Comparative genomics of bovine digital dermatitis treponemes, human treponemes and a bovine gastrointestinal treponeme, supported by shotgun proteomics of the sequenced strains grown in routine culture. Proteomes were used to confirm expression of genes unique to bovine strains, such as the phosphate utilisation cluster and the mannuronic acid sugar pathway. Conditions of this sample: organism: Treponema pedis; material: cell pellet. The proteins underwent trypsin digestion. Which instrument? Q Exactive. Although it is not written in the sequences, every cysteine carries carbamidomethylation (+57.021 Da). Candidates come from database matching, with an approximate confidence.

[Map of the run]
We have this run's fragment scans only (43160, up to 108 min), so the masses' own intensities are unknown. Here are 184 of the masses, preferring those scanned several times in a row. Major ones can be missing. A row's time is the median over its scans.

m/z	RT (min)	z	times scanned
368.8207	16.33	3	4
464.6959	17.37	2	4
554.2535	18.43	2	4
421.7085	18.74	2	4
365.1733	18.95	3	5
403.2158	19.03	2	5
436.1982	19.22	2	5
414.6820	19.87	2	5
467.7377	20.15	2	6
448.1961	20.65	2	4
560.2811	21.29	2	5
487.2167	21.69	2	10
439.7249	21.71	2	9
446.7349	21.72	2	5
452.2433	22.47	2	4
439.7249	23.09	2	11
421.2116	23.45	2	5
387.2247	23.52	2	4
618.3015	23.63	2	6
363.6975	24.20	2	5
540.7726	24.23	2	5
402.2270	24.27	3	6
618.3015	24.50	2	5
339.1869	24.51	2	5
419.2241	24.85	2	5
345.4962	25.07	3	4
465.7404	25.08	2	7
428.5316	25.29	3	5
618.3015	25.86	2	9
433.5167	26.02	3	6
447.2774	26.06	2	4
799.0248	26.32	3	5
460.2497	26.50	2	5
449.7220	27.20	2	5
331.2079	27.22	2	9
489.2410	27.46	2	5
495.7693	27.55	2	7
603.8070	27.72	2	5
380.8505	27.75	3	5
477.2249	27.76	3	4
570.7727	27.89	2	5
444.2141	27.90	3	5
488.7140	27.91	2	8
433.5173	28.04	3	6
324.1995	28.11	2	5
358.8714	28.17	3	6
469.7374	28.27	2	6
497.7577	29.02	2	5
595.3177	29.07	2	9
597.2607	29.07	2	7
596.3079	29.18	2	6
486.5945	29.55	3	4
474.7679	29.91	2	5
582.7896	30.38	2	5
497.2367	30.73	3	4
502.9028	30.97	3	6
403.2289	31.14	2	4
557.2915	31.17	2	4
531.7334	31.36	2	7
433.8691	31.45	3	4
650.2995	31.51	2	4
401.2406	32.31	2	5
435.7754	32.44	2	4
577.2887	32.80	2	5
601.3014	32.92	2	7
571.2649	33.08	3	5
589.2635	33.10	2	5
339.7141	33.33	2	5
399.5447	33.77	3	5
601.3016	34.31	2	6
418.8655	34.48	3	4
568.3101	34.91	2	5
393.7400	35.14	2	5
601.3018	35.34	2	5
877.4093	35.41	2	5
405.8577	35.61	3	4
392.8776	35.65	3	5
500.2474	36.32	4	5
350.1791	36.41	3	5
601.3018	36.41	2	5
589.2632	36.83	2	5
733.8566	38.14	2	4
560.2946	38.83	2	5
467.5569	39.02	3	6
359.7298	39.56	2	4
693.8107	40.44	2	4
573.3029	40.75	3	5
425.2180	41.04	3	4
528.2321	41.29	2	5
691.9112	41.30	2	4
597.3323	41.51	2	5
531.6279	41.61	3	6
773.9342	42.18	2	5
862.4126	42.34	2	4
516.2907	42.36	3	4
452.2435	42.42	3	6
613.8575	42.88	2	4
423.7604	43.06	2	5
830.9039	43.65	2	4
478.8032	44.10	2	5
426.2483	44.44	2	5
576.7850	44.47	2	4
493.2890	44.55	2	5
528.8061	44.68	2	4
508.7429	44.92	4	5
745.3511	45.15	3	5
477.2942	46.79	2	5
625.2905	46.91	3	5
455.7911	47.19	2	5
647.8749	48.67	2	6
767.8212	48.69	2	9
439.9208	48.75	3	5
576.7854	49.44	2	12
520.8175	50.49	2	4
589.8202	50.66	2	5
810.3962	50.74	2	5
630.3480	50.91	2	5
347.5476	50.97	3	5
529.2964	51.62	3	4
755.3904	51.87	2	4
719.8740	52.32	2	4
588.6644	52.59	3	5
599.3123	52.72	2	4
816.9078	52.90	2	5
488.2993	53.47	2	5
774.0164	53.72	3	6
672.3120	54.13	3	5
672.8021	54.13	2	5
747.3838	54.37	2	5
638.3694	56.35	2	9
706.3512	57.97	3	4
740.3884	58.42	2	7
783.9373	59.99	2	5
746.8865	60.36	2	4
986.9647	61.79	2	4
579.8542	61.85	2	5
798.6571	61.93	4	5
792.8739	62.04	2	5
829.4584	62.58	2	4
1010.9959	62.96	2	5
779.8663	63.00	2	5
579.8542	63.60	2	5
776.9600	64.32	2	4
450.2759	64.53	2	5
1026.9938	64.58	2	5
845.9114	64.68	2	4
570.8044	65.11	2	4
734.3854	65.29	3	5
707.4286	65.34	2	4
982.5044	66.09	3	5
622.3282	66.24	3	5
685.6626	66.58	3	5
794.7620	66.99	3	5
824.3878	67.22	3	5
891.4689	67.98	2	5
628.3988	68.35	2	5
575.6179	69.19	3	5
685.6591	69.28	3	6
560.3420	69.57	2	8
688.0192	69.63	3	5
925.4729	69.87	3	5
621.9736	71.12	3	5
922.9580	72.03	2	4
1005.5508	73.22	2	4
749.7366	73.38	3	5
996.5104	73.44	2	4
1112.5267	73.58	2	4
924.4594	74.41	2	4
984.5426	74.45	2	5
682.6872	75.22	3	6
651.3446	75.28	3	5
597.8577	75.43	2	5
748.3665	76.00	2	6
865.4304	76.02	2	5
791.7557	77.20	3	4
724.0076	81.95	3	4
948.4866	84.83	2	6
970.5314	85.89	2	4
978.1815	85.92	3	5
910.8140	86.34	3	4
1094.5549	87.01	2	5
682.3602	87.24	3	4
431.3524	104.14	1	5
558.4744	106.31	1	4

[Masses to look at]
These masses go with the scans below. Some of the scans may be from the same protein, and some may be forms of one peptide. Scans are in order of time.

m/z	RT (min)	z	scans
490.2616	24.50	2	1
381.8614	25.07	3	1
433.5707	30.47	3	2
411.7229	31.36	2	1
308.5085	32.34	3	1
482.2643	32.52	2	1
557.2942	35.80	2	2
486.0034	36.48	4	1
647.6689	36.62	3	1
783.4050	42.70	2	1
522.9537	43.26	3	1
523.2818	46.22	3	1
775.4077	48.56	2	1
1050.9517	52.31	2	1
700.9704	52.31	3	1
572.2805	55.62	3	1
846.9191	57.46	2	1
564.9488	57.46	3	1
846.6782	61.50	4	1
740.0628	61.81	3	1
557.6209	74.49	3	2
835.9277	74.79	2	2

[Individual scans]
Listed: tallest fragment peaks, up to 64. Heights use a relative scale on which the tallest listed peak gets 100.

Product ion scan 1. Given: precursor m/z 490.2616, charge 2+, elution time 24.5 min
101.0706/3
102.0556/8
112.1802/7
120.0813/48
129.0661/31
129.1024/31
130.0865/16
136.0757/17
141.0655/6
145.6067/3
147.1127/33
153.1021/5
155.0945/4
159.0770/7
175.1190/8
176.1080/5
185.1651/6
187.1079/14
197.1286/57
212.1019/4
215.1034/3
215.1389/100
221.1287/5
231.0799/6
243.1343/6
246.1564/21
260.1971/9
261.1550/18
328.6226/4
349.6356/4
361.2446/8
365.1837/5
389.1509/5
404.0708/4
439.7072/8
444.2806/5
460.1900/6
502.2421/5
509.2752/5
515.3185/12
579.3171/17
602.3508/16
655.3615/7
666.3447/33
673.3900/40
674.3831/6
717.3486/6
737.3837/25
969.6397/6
Putative peptide: EIASAM[Oxidation]TIK
Chance of being right: 99%
Protein: Urocanate hydratase (hutU, S5ZXF6, Treponema pedis)
Peaks accounted for: y(1) at 147.1127, y(2) at 260.1971, y(3) at 361.2446, y(5) at 579.3171, y(6) at 666.3447, y(7) at 737.3837, b(2) at 243.1343, y(1)-H2O at 129.1024, y(1)-NH3 at 130.0865, y(4)-CH4SO at 444.2806, y(5)-CH4SO at 515.3185, y(6)-CH4SO at 602.3508, y(7)-CH4SO at 673.3900, a(1) at 102.0556, a(2) at 215.1389

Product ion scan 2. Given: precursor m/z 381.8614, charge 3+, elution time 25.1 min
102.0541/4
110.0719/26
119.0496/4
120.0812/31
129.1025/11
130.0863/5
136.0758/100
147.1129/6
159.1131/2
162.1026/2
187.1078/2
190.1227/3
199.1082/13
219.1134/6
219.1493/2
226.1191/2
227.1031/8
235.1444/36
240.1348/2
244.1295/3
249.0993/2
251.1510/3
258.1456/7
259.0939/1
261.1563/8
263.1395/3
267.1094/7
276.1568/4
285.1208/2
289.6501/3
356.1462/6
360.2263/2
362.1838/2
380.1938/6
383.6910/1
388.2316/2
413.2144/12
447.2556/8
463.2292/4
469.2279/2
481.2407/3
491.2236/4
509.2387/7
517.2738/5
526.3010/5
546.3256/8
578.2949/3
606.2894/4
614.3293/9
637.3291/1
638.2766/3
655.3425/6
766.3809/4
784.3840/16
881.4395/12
Putative peptide: YVPEELHEK
Chance of being right: 99%
Protein: Urocanate hydratase (hutU, S5ZXF6, Treponema pedis)
Peaks accounted for: y(1) at 147.1129, y(2) at 276.1568, y(3) at 413.2144, y(4) at 526.3010, y(5) at 655.3425, y(6) at 784.3840, y(7) at 881.4395, b(2) at 263.1395, y(1)-H2O at 129.1025, y(1)-NH3 at 130.0863, y(2)-H2O at 258.1456, y(5)-H2O at 637.3291, y(6)-H2O at 766.3809, y(6)-H2O 2+ at 383.6910, a(2) at 235.1444, PE-CO internal at 199.1082, PE internal at 227.1031, HE-H2O internal at 249.0993, LH internal at 251.1510, EE internal at 259.0939, HE internal at 267.1094, PEE internal at 356.1462, ELH-H2O internal at 362.1838, ELH internal at 380.1938, PEEL internal at 469.2279, EELH internal at 509.2387, PEELH internal at 606.2894, Imm-E at 102.0541, Imm-H at 110.0719, Imm-Y at 136.0758

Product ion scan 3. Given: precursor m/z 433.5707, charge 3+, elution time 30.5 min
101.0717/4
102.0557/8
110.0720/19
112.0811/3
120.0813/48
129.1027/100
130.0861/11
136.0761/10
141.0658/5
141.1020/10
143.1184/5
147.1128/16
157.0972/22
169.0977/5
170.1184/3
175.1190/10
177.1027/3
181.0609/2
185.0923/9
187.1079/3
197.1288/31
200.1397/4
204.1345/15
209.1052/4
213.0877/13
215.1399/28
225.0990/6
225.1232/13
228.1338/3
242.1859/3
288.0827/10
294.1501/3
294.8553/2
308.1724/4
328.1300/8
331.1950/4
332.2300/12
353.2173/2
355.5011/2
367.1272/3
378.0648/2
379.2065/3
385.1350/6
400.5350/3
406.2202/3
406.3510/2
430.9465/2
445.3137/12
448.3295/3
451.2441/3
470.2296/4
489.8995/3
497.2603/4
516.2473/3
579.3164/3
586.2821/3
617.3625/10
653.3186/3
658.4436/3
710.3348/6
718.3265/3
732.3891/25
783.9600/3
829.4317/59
Putative peptide: ELGVAPDGDLKGK
Chance of being right: 99%
Protein: Urocanate hydratase (hutU, S5ZXF6, Treponema pedis)
Peaks accounted for: y(1) at 147.1128, y(2) at 204.1345, y(3) at 332.2300, y(4) at 445.3137, y(6) at 617.3625, y(7) at 732.3891, y(1)-H2O at 129.1027, y(1)-NH3 at 130.0861, y(2)-NH3 at 187.1079, y(8)-H2O 2+ at 406.2202, b(2)-H2O at 225.1232, a(1) at 102.0557, a(2) at 215.1399, GVA internal at 228.1338, DGD internal at 288.0827, PDGD internal at 385.1350

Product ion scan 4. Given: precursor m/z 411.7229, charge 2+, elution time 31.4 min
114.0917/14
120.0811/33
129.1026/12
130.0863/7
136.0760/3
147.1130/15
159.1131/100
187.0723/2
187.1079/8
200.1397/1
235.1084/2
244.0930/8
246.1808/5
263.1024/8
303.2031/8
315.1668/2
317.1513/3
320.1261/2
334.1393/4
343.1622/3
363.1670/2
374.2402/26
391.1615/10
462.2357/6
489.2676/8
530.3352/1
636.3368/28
Putative peptide: SVFDAGVK
Chance of being right: 98%
Protein: Urocanate hydratase (hutU, S5ZXF6, Treponema pedis)
Peaks accounted for: y(1) at 147.1130, y(2) at 246.1808, y(3) at 303.2031, y(4) at 374.2402, y(5) at 489.2676, y(6) at 636.3368, b(2) at 187.1079, y(1)-H2O at 129.1026, y(1)-NH3 at 130.0863, a(2) at 159.1131, DA internal at 187.0723, FD-CO internal at 235.1084, DAG internal at 244.0930, FD internal at 263.1024, FDA internal at 334.1393, DAGV internal at 343.1622, FDAG internal at 391.1615, Imm-F at 120.0811

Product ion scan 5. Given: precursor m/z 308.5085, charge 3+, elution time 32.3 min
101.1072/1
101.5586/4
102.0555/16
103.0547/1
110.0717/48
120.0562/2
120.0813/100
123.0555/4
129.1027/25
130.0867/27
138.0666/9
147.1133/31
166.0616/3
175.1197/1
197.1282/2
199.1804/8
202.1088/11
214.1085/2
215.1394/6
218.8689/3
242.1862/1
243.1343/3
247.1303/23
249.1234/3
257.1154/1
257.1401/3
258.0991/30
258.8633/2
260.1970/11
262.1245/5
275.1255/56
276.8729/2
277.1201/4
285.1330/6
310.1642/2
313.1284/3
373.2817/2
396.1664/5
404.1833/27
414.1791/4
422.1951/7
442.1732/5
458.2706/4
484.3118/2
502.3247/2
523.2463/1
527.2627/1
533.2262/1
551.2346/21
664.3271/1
Putative peptide: HHFELIK
Chance of being right: 99%
Protein: Urocanate hydratase (hutU, S5ZXF6, Treponema pedis)
Peaks accounted for: y(1) at 147.1133, y(2) at 260.1970, y(3) at 373.2817, y(4) at 502.3247, b(2) at 275.1255, b(2) 2+ at 138.0666, b(3) at 422.1951, b(4) at 551.2346, b(5) at 664.3271, y(1)-H2O at 129.1027, y(1)-NH3 at 130.0867, y(2)-H2O at 242.1862, y(4)-H2O at 484.3118, b(2)-H2O at 257.1154, b(3)-H2O at 404.1833, b(4)-H2O at 533.2262, a(2) at 247.1303, a(4) at 523.2463, EL-CO internal at 215.1394, EL internal at 243.1343, FE-CO internal at 249.1234, HF-CO internal at 257.1401, FE internal at 277.1201, HF internal at 285.1330, HFE-H2O internal at 396.1664, HFE internal at 414.1791, HFEL internal at 527.2627, Imm-K at 101.1072, Imm-E at 102.0555, Imm-H at 110.0717, Imm-F at 120.0813

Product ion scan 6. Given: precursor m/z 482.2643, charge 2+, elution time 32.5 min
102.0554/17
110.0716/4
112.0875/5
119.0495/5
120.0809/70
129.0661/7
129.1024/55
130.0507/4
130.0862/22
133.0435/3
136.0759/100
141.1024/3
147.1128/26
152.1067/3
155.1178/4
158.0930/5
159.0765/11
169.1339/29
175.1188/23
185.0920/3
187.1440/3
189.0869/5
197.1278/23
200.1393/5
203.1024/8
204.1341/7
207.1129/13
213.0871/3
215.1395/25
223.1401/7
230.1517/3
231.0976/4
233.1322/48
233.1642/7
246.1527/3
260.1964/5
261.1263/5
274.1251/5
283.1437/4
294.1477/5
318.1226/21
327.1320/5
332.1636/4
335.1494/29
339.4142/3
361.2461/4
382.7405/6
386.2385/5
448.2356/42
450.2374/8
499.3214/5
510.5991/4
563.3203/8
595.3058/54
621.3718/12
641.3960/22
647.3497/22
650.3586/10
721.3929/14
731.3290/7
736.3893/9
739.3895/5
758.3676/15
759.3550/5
Against scan 1, the neutral mass is about 15.99 Da lighter. Recurring here: that scan's y(1), y(2) and y(3). Shifted by that mass: that scan's y(5) to 563.3203, y(6) to 650.3586, y(7) to 721.3929.
Putative peptide: EIASAMTIK
Chance of being right: 90%
Protein: Urocanate hydratase (hutU, S5ZXF6, Treponema pedis)
Peaks accounted for: y(1) at 147.1128, y(2) at 260.1964, y(3) at 361.2461, y(5) at 563.3203, y(6) at 650.3586, y(7) at 721.3929, y(1)-H2O at 129.1024, y(1)-NH3 at 130.0862, a(1) at 102.0554, a(2) at 215.1395

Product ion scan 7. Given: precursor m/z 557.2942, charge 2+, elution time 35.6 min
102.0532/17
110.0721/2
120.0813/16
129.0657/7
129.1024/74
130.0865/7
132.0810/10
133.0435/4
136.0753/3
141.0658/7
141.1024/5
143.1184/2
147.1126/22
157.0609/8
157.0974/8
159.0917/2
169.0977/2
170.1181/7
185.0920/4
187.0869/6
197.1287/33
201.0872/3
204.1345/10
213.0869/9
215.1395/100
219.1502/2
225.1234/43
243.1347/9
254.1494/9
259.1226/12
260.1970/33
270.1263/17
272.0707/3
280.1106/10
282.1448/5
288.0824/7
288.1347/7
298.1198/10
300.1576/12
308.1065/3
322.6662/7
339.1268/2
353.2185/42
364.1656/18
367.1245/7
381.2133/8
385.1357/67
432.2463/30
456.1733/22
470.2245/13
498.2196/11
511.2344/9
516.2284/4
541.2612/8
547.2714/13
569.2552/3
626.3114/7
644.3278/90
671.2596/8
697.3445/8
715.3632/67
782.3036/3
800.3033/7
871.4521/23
Against scan 3, this peptide measures about 185.12 Da lighter. The peaks in common include that scan's y(1). Moved by the same mass: that scan's y(4) to 260.1970 (y(2) here), y(6) to 432.2463 (y(4) here), y(7) to 547.2714 (y(5) here).
Putative peptide: ELGVAPDGDLK
Chance of being right: 99%
Protein: Urocanate hydratase (hutU, S5ZXF6, Treponema pedis)
Peaks accounted for: y(1) at 147.1126, y(2) at 260.1970, y(4) at 432.2463, y(5) at 547.2714, y(6) at 644.3278, y(6) 2+ at 322.6662, y(7) at 715.3632, y(9) at 871.4521, b(2) at 243.1347, b(3) at 300.1576, y(1)-H2O at 129.1024, y(1)-NH3 at 130.0865, y(6)-H2O at 626.3114, y(7)-H2O at 697.3445, b(2)-H2O at 225.1234, b(3)-H2O at 282.1448, b(4)-H2O at 381.2133, a(1) at 102.0532, a(2) at 215.1395, AP-CO internal at 141.1024, GV internal at 157.0974, AP internal at 169.0977, PD-CO internal at 185.0920, PD internal at 213.0869, DGD internal at 288.0824, PDGD internal at 385.1357, PDGDL internal at 498.2196
Apparently also in the isolation window: EWECFCGK (2+, m/z 558.22): y(2) at 204.1345, y(3) at 364.1656, y(4) at 511.2344, y(5) at 671.2596, y(6) at 800.3033

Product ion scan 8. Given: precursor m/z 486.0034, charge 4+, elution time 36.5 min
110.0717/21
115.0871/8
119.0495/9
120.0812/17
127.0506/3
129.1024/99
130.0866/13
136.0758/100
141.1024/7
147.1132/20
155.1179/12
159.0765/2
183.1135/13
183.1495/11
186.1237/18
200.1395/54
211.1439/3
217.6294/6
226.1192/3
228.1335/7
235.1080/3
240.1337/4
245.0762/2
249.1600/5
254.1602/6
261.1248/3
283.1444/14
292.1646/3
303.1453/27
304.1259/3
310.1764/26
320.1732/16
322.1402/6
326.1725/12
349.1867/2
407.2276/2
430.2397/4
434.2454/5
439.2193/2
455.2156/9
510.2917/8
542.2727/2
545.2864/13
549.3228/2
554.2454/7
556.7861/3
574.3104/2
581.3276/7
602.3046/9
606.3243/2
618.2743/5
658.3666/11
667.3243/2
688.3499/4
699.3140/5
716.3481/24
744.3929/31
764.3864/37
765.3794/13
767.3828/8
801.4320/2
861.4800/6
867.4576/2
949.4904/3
Putative peptide: YRPQGNIYGKPIDEYK
Chance of being right: 99%
Protein: Urocanate hydratase (hutU, S5ZXF6, Treponema pedis)
Peaks accounted for: y(1) at 147.1132, y(2) at 310.1764, y(3) at 439.2193, y(4) at 554.2454, y(5) at 667.3243, y(6) at 764.3864, y(8) at 949.4904, y(9) 2+ at 556.7861, b(2) at 320.1732, b(4) at 545.2864, b(5) at 602.3046, b(6) at 716.3481, y(1)-H2O at 129.1024, y(1)-NH3 at 130.0866, y(2)-H2O at 292.1646, b(2)-NH3 at 303.1453, b(6)-NH3 at 699.3140, a(5) at 574.3104, a(6) at 688.3499, PID internal at 326.1725, YGK internal at 349.1867, PIDE internal at 455.2156, PIDEY internal at 618.2743, Imm-Y at 136.0758

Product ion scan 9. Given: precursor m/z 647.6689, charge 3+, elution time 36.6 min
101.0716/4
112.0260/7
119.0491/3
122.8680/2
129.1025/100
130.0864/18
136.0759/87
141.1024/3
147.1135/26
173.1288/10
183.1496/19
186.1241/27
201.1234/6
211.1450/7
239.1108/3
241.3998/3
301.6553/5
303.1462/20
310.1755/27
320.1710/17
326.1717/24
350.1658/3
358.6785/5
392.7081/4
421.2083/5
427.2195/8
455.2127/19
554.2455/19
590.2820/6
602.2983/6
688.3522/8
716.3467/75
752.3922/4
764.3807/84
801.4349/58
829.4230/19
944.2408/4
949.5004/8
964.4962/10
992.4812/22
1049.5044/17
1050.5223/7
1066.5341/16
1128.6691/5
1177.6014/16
Same neutral mass as scan 8, in a different charge state and at about the same time. Recurring here: scan 8's b(2), b(5), b(6), y(1), y(2), y(4), y(6) and y(8).
Putative peptide: YRPQGNIYGKPIDEYK
Chance of being right: 99%
Protein: Urocanate hydratase (hutU, S5ZXF6, Treponema pedis)
Peaks accounted for: y(1) at 147.1135, y(2) at 310.1755, y(4) at 554.2455, y(6) at 764.3807, y(8) at 949.5004, b(2) at 320.1710, b(5) at 602.2983, b(5) 2+ at 301.6553, b(6) at 716.3467, b(6) 2+ at 358.6785, b(7) at 829.4230, b(8) at 992.4812, b(9) at 1049.5044, b(10) at 1177.6014, y(1)-H2O at 129.1025, y(1)-NH3 at 130.0864, y(3)-H2O at 421.2083, b(2)-NH3 at 303.1462, b(6)-NH3 2+ at 350.1658, a(6) at 688.3522, a(7) at 801.4349, a(8) at 964.4962, PI-CO internal at 183.1496, GK internal at 186.1241, PI internal at 211.1450, PID internal at 326.1717, PIDE internal at 455.2127, Imm-Q at 101.0716, Imm-Y at 136.0759

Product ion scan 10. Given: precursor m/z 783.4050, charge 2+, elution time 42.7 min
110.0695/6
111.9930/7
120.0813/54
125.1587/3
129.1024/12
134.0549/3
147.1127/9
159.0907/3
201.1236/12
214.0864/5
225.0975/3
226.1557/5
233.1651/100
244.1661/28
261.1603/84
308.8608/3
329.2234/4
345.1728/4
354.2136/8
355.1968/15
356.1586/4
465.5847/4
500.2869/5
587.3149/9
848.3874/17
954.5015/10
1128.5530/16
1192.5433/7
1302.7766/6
Putative peptide: LFISSGLGGM[Oxidation]SGAQPK
Chance of being right: 90%
Protein: Urocanate hydratase (hutU, S5ZXF6, Treponema pedis)
Peaks accounted for: y(1) at 147.1127, y(2) at 244.1661, y(5) at 500.2869, y(6) at 587.3149, y(9) at 848.3874, b(2) at 261.1603, y(1)-H2O at 129.1024, y(2)-H2O at 226.1557, y(3)-H2O at 354.2136, y(3)-NH3 at 355.1968, y(11)-CH4SO at 954.5015, a(2) at 233.1651, IS internal at 201.1236, Imm-F at 120.0813

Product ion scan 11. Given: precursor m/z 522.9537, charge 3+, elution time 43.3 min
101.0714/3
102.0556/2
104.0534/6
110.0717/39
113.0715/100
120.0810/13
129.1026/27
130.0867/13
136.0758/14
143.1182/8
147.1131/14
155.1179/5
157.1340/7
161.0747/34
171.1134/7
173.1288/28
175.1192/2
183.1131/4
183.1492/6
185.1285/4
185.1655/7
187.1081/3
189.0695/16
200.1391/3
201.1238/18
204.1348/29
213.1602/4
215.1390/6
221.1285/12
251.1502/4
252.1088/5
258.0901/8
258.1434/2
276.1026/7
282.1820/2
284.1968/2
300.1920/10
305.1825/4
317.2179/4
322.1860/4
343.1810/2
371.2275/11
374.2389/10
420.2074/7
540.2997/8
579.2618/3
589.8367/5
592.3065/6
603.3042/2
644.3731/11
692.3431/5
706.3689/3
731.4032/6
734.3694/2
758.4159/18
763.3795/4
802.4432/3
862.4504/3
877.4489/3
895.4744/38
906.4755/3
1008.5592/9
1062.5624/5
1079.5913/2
Putative peptide: GMSLVALHNGGGVGIGK
Chance of being right: 99%
Protein: Urocanate hydratase (hutU, S5ZXF6, Treponema pedis)
Peaks accounted for: y(1) at 147.1131, y(2) at 204.1348, y(3) at 317.2179, y(4) at 374.2389, y(8) at 644.3731, y(9) at 758.4159, y(10) at 895.4744, y(11) at 1008.5592, y(12) at 1079.5913, y(12) 2+ at 540.2997, y(13) 2+ at 589.8367, b(2) at 189.0695, b(3) at 276.1026, y(1)-H2O at 129.1026, y(1)-NH3 at 130.0867, y(2)-NH3 at 187.1081, y(3)-NH3 at 300.1920, y(12)-NH3 at 1062.5624, b(3)-H2O at 258.0901, a(2) at 161.0747, VA-CO internal at 143.1182, AL-CO internal at 157.1340, VA internal at 171.1134, SL-CO internal at 173.1288, SL-H2O internal at 183.1131, AL internal at 185.1285, LV-CO internal at 185.1655, SL internal at 201.1238, LV internal at 213.1602, LH internal at 251.1502, HN internal at 252.1088, LVA internal at 284.1968, ALH internal at 322.1860, SLVA internal at 371.2275, Imm-M at 104.0534, Imm-H at 110.0717

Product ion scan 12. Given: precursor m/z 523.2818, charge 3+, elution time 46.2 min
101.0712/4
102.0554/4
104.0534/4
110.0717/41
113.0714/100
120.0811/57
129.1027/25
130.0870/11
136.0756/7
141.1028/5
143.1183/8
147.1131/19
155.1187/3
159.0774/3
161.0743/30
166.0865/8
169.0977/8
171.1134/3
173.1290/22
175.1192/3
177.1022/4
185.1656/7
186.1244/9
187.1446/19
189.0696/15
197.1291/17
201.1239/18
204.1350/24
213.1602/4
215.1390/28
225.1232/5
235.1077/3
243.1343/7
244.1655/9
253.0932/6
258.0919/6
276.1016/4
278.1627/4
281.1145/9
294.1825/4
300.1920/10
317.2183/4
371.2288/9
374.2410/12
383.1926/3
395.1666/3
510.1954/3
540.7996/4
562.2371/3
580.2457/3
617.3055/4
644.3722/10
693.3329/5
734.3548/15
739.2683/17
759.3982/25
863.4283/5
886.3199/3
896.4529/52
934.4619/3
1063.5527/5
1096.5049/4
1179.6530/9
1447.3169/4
Relative to scan 11, the neutral mass is about 0.98 Da heavier. The peaks in common include scan 11's b(2), b(3), y(1), y(2), y(3), y(4) and y(8). Shifted by that mass, divided by the ion's charge: scan 11's y(9) to 759.3982, y(10) to 896.4529, y(12) 2+ to 540.7996.
Putative peptide: GMSLVALHN[Deamidated]GGGVGIGK
Chance of being right: 99%
Protein: Urocanate hydratase (hutU, S5ZXF6, Treponema pedis)
Peaks accounted for: y(1) at 147.1131, y(2) at 204.1350, y(3) at 317.2183, y(4) at 374.2410, y(7) 2+ at 294.1825, y(8) at 644.3722, y(9) at 759.3982, y(10) at 896.4529, y(12) 2+ at 540.7996, y(13) at 1179.6530, b(2) at 189.0696, b(3) at 276.1016, y(1)-H2O at 129.1027, y(1)-NH3 at 130.0870, y(2)-H2O at 186.1244, y(3)-NH3 at 300.1920, y(12)-NH3 at 1063.5527, b(3)-H2O at 258.0919, b(14)-H2O 2+ at 617.3055, a(2) at 161.0743, SLVA internal at 371.2288, Imm-M at 104.0534, Imm-H at 110.0717

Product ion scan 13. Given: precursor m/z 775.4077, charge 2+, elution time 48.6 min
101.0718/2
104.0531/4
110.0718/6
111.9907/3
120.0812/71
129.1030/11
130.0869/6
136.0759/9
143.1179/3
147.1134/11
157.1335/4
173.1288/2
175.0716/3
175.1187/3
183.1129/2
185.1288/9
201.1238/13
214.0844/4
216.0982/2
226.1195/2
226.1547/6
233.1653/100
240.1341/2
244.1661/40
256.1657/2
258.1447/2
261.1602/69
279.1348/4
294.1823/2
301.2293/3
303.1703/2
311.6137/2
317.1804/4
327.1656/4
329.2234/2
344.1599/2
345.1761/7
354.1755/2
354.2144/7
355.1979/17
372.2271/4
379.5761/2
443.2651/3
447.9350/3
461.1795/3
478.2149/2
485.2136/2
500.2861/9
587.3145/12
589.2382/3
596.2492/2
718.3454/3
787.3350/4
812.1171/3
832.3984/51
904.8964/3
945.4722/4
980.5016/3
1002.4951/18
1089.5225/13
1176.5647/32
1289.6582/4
Against scan 10, this peptide measures about 15.99 Da lighter. Recurring here: that scan's b(2), y(1), y(2), y(5) and y(6). Shifted by that mass: that scan's y(9) to 832.3984.
Putative peptide: LFISSGLGGMSGAQPK
Chance of being right: 99%
Protein: Urocanate hydratase (hutU, S5ZXF6, Treponema pedis)
Peaks accounted for: y(1) at 147.1134, y(2) at 244.1661, y(3) at 372.2271, y(4) at 443.2651, y(5) at 500.2861, y(6) at 587.3145, y(7) at 718.3454, y(9) at 832.3984, y(10) at 945.4722, y(11) at 1002.4951, y(12) at 1089.5225, y(13) at 1176.5647, y(14) at 1289.6582, b(2) at 261.1602, y(1)-H2O at 129.1030, y(1)-NH3 at 130.0869, y(2)-H2O at 226.1547, y(3)-H2O at 354.2144, y(3)-NH3 at 355.1979, a(2) at 233.1653, IS-CO internal at 173.1288, SS internal at 175.0716, IS-H2O internal at 183.1129, IS internal at 201.1238, SGA internal at 216.0982, QP internal at 226.1195, SGL-H2O internal at 240.1341, SGL internal at 258.1447, ISSG internal at 345.1761, GAQP internal at 354.1755, Imm-Q at 101.0718, Imm-M at 104.0531, Imm-F at 120.0812

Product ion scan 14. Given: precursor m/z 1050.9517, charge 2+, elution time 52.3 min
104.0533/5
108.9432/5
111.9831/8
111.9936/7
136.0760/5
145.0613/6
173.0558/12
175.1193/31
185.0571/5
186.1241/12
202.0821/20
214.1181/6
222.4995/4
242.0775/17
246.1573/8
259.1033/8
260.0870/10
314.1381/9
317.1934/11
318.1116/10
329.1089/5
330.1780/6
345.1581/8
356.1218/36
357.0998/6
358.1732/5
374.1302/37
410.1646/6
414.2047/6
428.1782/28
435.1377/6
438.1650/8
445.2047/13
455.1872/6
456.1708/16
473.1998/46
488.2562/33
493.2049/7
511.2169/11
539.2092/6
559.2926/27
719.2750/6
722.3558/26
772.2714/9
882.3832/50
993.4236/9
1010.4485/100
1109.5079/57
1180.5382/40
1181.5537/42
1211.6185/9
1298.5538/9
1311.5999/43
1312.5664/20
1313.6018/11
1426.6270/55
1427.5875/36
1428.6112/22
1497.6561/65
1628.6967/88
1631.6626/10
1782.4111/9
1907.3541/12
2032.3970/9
Putative peptide: DGSNVMADMAVQCYAGNAAR
Chance of being right: 99%
Protein: Urocanate hydratase (hutU, S5ZXF6, Treponema pedis)
Peaks accounted for: y(1) at 175.1193, y(2) at 246.1573, y(3) at 317.1934, y(5) at 488.2562, y(6) at 559.2926, y(7) at 722.3558, y(8) at 882.3832, y(9) at 1010.4485, y(10) at 1109.5079, y(11) at 1180.5382, y(12) at 1311.5999, y(13) at 1426.6270, y(14) at 1497.6561, y(15) at 1628.6967, y(19) 2+ at 993.4236, b(2) at 173.0558, b(3) at 260.0870, b(4) at 374.1302, b(5) at 473.1998, y(4)-NH3 at 414.2047, b(3)-H2O at 242.0775, b(4)-H2O at 356.1218, b(4)-NH3 at 357.0998, b(5)-H2O at 455.1872, b(5)-NH3 at 456.1708, a(2) at 145.0613, a(5) at 445.2047, NV-CO internal at 186.1241, SN internal at 202.0821, NV internal at 214.1181, GSN internal at 259.1033, MAD internal at 318.1116, NVM internal at 345.1581, GSNV internal at 358.1732, Imm-M at 104.0533, Imm-Y at 136.0760

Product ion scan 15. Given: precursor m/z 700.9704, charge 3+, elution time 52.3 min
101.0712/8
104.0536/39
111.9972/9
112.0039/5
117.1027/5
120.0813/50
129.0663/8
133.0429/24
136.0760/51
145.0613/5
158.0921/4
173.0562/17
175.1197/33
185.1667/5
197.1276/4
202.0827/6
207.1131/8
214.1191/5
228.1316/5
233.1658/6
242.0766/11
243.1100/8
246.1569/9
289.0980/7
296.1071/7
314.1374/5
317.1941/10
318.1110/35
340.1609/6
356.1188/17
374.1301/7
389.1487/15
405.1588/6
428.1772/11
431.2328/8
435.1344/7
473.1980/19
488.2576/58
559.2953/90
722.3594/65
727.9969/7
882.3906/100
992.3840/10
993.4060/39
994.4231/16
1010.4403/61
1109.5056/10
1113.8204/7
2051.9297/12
The same neutral mass as scan 14, in a different charge state and at about the same time. Shared peaks include that scan's y(2), y(3), y(5), y(6), y(7), y(8), y(9) and y(10).
Putative peptide: DGSNVMADMAVQCYAGNAAR
Chance of being right: 99%
Protein: Urocanate hydratase (hutU, S5ZXF6, Treponema pedis)
Peaks accounted for: y(1) at 175.1197, y(2) at 246.1569, y(3) at 317.1941, y(4) at 431.2328, y(5) at 488.2576, y(6) at 559.2953, y(7) at 722.3594, y(8) at 882.3906, y(9) at 1010.4403, y(10) at 1109.5056, b(2) at 173.0562, b(4) at 374.1301, b(5) at 473.1980, b(10) at 992.3840, y(1)-NH3 at 158.0921, b(3)-H2O at 242.0766, b(4)-H2O at 356.1188, a(2) at 145.0613, AG internal at 129.0663, SN internal at 202.0827, NV internal at 214.1191, AGN internal at 243.1100, QC internal at 289.0980, MAD internal at 318.1110, ADMA internal at 389.1487, Imm-Q at 101.0712, Imm-M at 104.0536, Imm-C(cam) at 133.0429, Imm-Y at 136.0760

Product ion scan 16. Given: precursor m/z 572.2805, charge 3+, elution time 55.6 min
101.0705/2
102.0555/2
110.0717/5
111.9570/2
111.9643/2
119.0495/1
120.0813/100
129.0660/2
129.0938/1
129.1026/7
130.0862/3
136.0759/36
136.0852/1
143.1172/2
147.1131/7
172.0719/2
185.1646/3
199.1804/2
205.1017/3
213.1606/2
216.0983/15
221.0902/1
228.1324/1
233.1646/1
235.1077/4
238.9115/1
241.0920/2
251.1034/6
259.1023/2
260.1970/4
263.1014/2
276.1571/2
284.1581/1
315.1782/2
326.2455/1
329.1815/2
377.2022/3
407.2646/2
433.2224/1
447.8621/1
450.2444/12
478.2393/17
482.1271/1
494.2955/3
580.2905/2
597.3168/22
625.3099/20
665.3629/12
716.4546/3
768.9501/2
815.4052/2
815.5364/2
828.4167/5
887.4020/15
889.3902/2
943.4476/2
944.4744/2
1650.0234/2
Putative peptide: RGTYFFDYGNSFLK
Chance of being right: 99%
Protein: Urocanate hydratase (hutU, S5ZXF6, Treponema pedis)
Peaks accounted for: y(1) at 147.1131, y(2) at 260.1970, y(3) at 407.2646, y(4) at 494.2955, y(6) at 665.3629, y(7) at 828.4167, y(8) at 943.4476, b(3) at 315.1782, b(4) at 478.2393, b(5) at 625.3099, b(7) at 887.4020, y(1)-H2O at 129.1026, y(1)-NH3 at 130.0862, a(4) at 450.2444, a(5) at 597.3168, GN internal at 172.0719, YG internal at 221.0902, SF internal at 235.1077, GNS-H2O internal at 241.0920, GNS internal at 259.1023, FD internal at 263.1014, Imm-F at 120.0813, Imm-Y at 136.0759

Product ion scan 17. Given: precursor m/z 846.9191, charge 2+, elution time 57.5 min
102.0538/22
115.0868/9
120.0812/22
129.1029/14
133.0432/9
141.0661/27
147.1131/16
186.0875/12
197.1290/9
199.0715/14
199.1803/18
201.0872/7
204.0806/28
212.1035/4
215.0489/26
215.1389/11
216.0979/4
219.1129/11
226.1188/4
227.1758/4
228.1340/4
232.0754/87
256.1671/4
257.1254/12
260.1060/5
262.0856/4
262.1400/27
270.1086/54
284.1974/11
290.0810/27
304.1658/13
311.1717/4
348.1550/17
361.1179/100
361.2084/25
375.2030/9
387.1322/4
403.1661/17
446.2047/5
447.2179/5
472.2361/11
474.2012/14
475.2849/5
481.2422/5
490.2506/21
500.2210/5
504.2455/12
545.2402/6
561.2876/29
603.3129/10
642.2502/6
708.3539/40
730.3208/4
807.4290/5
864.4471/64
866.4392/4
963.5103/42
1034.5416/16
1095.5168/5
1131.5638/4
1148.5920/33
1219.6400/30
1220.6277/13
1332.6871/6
Putative peptide: ACEIANAVGVFAEVDK
Chance of being right: 99%
Protein: Urocanate hydratase (hutU, S5ZXF6, Treponema pedis)
Peaks accounted for: y(1) at 147.1131, y(2) at 262.1400, y(3) at 361.2084, y(4) at 490.2506, y(5) at 561.2876, y(6) at 708.3539, y(7) at 807.4290, y(8) at 864.4471, y(9) at 963.5103, y(10) at 1034.5416, y(11) at 1148.5920, y(12) at 1219.6400, b(2) at 232.0754, b(3) at 361.1179, b(4) at 474.2012, b(5) at 545.2402, b(7) at 730.3208, y(1)-H2O at 129.1029, y(4)-H2O at 472.2361, y(11)-NH3 at 1131.5638, b(6)-NH3 at 642.2502, a(2) at 204.0806, a(4) at 446.2047, AN internal at 186.0875, AE internal at 201.0872, FA internal at 219.1129, AVG internal at 228.1340, VGV internal at 256.1671, ANA internal at 257.1254, CE-CO internal at 262.0856, CE internal at 290.0810, GVF internal at 304.1658, FAE internal at 348.1550, GVFA internal at 375.2030, CEI internal at 403.1661, Imm-E at 102.0538, Imm-F at 120.0812, Imm-C(cam) at 133.0432

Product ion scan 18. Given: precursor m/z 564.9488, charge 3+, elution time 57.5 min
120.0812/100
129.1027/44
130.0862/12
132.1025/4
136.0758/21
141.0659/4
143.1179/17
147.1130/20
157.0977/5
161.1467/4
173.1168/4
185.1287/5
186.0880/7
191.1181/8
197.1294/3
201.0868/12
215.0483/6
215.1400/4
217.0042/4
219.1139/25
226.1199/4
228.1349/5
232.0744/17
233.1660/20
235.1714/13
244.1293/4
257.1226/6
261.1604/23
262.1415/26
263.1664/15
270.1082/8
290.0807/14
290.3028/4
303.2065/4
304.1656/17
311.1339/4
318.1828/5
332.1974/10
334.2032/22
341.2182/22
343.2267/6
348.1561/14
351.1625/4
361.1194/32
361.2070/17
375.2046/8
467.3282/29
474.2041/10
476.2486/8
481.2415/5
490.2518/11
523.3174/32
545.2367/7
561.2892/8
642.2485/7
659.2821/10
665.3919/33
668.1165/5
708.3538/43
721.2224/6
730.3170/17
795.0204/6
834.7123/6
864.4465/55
Same neutral mass as scan 17, at another charge and at about the same time. Shared peaks include scan 17's b(7), y(1), y(2), y(3), y(4), y(5), y(6) and y(8).
Putative peptide: ACEIANAVGVFAEVDK
Chance of being right: 99%
Protein: Urocanate hydratase (hutU, S5ZXF6, Treponema pedis)
Peaks accounted for: y(1) at 147.1130, y(2) at 262.1415, y(3) at 361.2070, y(4) at 490.2518, y(5) at 561.2892, y(6) at 708.3538, y(8) at 864.4465, b(2) at 232.0744, b(3) at 361.1194, b(4) at 474.2041, b(5) at 545.2367, b(6) at 659.2821, b(7) at 730.3170, y(1)-H2O at 129.1027, y(1)-NH3 at 130.0862, y(2)-H2O at 244.1293, b(6)-NH3 at 642.2485, VG internal at 157.0977, IA internal at 185.1287, AN internal at 186.0880, FA-CO internal at 191.1181, AE internal at 201.0868, FA internal at 219.1139, AVG internal at 228.1349, ANA internal at 257.1226, CE internal at 290.0807, GVF internal at 304.1656, VFA internal at 318.1828, FAE internal at 348.1561, GVFA internal at 375.2046, Imm-F at 120.0812

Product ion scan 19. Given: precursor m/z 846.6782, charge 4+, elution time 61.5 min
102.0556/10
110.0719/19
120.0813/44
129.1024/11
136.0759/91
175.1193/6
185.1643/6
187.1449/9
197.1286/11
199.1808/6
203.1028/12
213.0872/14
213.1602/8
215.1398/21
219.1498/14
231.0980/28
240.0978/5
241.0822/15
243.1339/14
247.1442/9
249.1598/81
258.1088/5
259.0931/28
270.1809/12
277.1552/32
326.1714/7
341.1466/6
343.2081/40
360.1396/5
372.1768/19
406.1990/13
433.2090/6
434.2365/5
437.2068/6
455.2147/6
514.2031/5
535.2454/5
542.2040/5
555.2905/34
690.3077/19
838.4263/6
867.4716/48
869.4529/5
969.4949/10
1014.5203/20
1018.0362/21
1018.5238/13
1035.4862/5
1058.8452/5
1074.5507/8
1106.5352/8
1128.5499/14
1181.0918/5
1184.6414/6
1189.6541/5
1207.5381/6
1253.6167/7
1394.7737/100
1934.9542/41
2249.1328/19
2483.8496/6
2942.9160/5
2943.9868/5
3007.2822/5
Putative peptide: YLEELTEEQTLVMESGHPLGLFPSKPDAPR
Chance of being right: 90%
Protein: Urocanate hydratase (hutU, S5ZXF6, Treponema pedis)
Peaks accounted for: y(1) at 175.1193, y(3) at 343.2081, y(5) at 555.2905, y(8) at 867.4716, y(8) 2+ at 434.2365, y(9) at 1014.5203, y(11) at 1184.6414, y(13) at 1394.7737, y(19) 2+ at 1018.0362, y(20) 2+ at 1074.5507, y(21) at 2249.1328, y(23) 2+ at 1253.6167, b(2) at 277.1552, b(3) at 406.1990, b(4) at 535.2454, b(18)-NH3 2+ at 1035.4862, a(2) at 249.1598, LV-CO internal at 185.1643, LT-CO internal at 187.1449, LT-H2O internal at 197.1286, TE-CO internal at 203.1028, PD internal at 213.0872, LV internal at 213.1602, LT internal at 215.1398, TE internal at 231.0980, EQ-H2O internal at 240.0978, EE-H2O internal at 241.0822, LE internal at 243.1339, EQ internal at 258.1088, EE internal at 259.0931, TEE internal at 360.1396, LEE internal at 372.1768, Imm-E at 102.0556, Imm-H at 110.0719, Imm-F at 120.0813, Imm-Y at 136.0759

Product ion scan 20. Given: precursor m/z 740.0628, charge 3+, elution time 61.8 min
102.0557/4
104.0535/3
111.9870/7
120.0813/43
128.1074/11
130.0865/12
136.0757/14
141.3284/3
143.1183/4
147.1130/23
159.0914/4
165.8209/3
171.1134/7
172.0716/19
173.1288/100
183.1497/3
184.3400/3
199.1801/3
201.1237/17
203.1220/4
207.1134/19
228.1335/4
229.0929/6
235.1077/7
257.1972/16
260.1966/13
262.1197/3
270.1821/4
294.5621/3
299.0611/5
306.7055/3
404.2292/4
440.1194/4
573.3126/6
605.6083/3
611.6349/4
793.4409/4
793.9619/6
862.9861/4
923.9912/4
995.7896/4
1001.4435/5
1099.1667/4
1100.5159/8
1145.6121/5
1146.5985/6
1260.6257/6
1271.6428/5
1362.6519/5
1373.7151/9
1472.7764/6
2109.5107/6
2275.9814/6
Putative peptide: SINGGFGLVLDGSERVDEIIK
Chance of being right: 90%
Protein: Urocanate hydratase (hutU, S5ZXF6, Treponema pedis)
Peaks accounted for: y(1) at 147.1130, y(2) at 260.1966, y(10) at 1145.6121, y(10) 2+ at 573.3126, y(11) at 1260.6257, y(12) at 1373.7151, y(13) at 1472.7764, y(14) 2+ at 793.4409, y(17) 2+ at 923.9912, b(2) at 201.1237, y(1)-NH3 at 130.0865, a(2) at 173.1288, GL-CO internal at 143.1183, GL internal at 171.1134, NG internal at 172.0716, IN internal at 228.1335, NGG internal at 229.0929, GGF internal at 262.1197, GLV internal at 270.1821, Imm-E at 102.0557, Imm-F at 120.0813

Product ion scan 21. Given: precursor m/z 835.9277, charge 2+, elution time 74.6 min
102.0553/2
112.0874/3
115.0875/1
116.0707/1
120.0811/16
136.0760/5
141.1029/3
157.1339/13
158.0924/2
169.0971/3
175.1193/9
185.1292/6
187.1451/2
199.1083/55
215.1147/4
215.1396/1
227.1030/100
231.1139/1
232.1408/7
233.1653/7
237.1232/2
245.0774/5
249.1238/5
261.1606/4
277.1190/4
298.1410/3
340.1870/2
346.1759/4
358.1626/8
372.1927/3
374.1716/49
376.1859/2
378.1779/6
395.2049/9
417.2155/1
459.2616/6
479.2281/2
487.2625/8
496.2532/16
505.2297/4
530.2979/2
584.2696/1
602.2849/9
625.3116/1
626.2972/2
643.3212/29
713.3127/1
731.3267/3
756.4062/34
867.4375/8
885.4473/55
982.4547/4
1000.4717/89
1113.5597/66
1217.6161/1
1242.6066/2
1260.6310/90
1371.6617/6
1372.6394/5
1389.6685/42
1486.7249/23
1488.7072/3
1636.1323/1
Putative peptide: LAPEFLDELFTYGR
Chance of being right: 99%
Protein: Urocanate hydratase (hutU, S5ZXF6, Treponema pedis)
Peaks accounted for: y(1) at 175.1193, y(2) at 232.1408, y(3) at 395.2049, y(4) at 496.2532, y(5) at 643.3212, y(6) at 756.4062, y(7) at 885.4473, y(8) at 1000.4717, y(9) at 1113.5597, y(10) at 1260.6310, y(11) at 1389.6685, y(12) at 1486.7249, b(2) at 185.1292, y(1)-NH3 at 158.0924, y(2)-NH3 at 215.1147, y(3)-NH3 at 378.1779, y(4)-NH3 at 479.2281, y(5)-H2O at 625.3116, y(5)-NH3 at 626.2972, y(7)-H2O at 867.4375, y(10)-H2O at 1242.6066, y(11)-H2O at 1371.6617, y(11)-NH3 at 1372.6394, a(2) at 157.1339, AP-CO internal at 141.1029, AP internal at 169.0971, PE-CO internal at 199.1083, PE internal at 227.1030, FT-H2O internal at 231.1139, FL-CO internal at 233.1653, DE internal at 245.0774, FT internal at 249.1238, FL internal at 261.1606, EF internal at 277.1190, APE internal at 298.1410, LDE internal at 358.1626, PEF internal at 374.1716, FLD internal at 376.1859, EFLD internal at 505.2297, PEFLD internal at 602.2849, PEFLDE internal at 731.3267, Imm-E at 102.0553, Imm-R-NH3 at 112.0874, Imm-F at 120.0811, Imm-Y at 136.0760

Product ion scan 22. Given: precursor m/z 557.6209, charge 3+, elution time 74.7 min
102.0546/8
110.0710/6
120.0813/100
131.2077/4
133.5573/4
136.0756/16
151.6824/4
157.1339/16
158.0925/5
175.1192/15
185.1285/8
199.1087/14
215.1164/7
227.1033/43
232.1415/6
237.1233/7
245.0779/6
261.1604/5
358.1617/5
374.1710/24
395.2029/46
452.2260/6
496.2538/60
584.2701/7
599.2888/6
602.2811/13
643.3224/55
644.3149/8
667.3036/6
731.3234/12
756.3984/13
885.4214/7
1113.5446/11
The same neutral mass as scan 21, at another charge and at about the same time. Shared peaks include scan 21's b(2), y(1), y(2), y(3), y(4), y(5), y(6) and y(9).
Putative peptide: LAPEFLDELFTYGR
Chance of being right: 99%
Protein: Urocanate hydratase (hutU, S5ZXF6, Treponema pedis)
Peaks accounted for: y(1) at 175.1192, y(2) at 232.1415, y(3) at 395.2029, y(4) at 496.2538, y(5) at 643.3224, y(6) at 756.3984, y(9) at 1113.5446, b(2) at 185.1285, y(1)-NH3 at 158.0925, y(2)-NH3 at 215.1164, a(2) at 157.1339, PE-CO internal at 199.1087, PE internal at 227.1033, DE internal at 245.0779, FL internal at 261.1604, LDE internal at 358.1617, PEF internal at 374.1710, PEFLD internal at 602.2811, PEFLDE internal at 731.3234, Imm-E at 102.0546, Imm-F at 120.0813, Imm-Y at 136.0756

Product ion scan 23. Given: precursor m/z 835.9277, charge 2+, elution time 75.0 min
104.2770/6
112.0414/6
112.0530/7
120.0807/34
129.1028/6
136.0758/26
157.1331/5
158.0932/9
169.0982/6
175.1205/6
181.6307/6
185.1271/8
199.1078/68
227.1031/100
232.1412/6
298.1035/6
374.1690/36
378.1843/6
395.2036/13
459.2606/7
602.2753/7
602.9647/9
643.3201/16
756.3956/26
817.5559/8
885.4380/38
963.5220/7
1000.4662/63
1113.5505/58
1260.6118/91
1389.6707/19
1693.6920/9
The same precursor as scan 21 and at about the same time. Recurring here: scan 21's y(3), y(5), y(6), y(7), y(8), y(9), y(10) and y(11).
Putative peptide: LAPEFLDELFTYGR
Chance of being right: 99%
Protein: Urocanate hydratase (hutU, S5ZXF6, Treponema pedis)
Peaks accounted for: y(1) at 175.1205, y(2) at 232.1412, y(3) at 395.2036, y(5) at 643.3201, y(6) at 756.3956, y(7) at 885.4380, y(8) at 1000.4662, y(9) at 1113.5505, y(10) at 1260.6118, y(11) at 1389.6707, b(2) at 185.1271, y(1)-NH3 at 158.0932, y(3)-NH3 at 378.1843, a(2) at 157.1331, PE-CO internal at 199.1078, PE internal at 227.1031, PEF internal at 374.1690, PEFLD internal at 602.2753, Imm-F at 120.0807, Imm-Y at 136.0758

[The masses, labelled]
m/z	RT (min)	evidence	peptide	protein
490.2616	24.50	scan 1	EIASAM[Oxidation]TIK	hutU
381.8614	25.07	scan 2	YVPEELHEK	hutU
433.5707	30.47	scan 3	ELGVAPDGDLKGK	hutU
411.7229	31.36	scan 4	SVFDAGVK	hutU
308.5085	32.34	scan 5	HHFELIK	hutU
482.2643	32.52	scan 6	EIASAMTIK	hutU
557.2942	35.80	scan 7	ELGVAPDGDLK	hutU
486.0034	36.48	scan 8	YRPQGNIYGKPIDEYK	hutU
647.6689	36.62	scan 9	YRPQGNIYGKPIDEYK	hutU
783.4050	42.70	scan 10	LFISSGLGGM[Oxidation]SGAQPK	hutU
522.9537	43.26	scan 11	GMSLVALHNGGGVGIGK	hutU
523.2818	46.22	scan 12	GMSLVALHN[Deamidated]GGGVGIGK	hutU
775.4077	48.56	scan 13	LFISSGLGGMSGAQPK	hutU
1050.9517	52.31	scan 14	DGSNVMADMAVQCYAGNAAR	hutU
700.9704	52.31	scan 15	DGSNVMADMAVQCYAGNAAR	hutU
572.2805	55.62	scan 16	RGTYFFDYGNSFLK	hutU
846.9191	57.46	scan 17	ACEIANAVGVFAEVDK	hutU
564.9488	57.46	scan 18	ACEIANAVGVFAEVDK	hutU
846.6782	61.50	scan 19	YLEELTEEQTLVMESGHPLGLFPSKPDAPR	hutU
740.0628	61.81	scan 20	SINGGFGLVLDGSERVDEIIK	hutU
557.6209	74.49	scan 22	LAPEFLDELFTYGR	hutU
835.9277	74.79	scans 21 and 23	LAPEFLDELFTYGR	hutU

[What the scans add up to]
- Scans 1, 2, 3, 4, 5, 6, 7, 8, 9, 10, 11, 12, 13, 14, 15, 16, 17, 18, 19, 20, 21, 22 and 23: 15 peptides of Urocanate hydratase (hutU, S5ZXF6, Treponema pedis). These scans cover residues 6-14, 54-76, 82-97, 147-176, 236-280, 386-392, 397-418 and 558-615 of its 675 residues.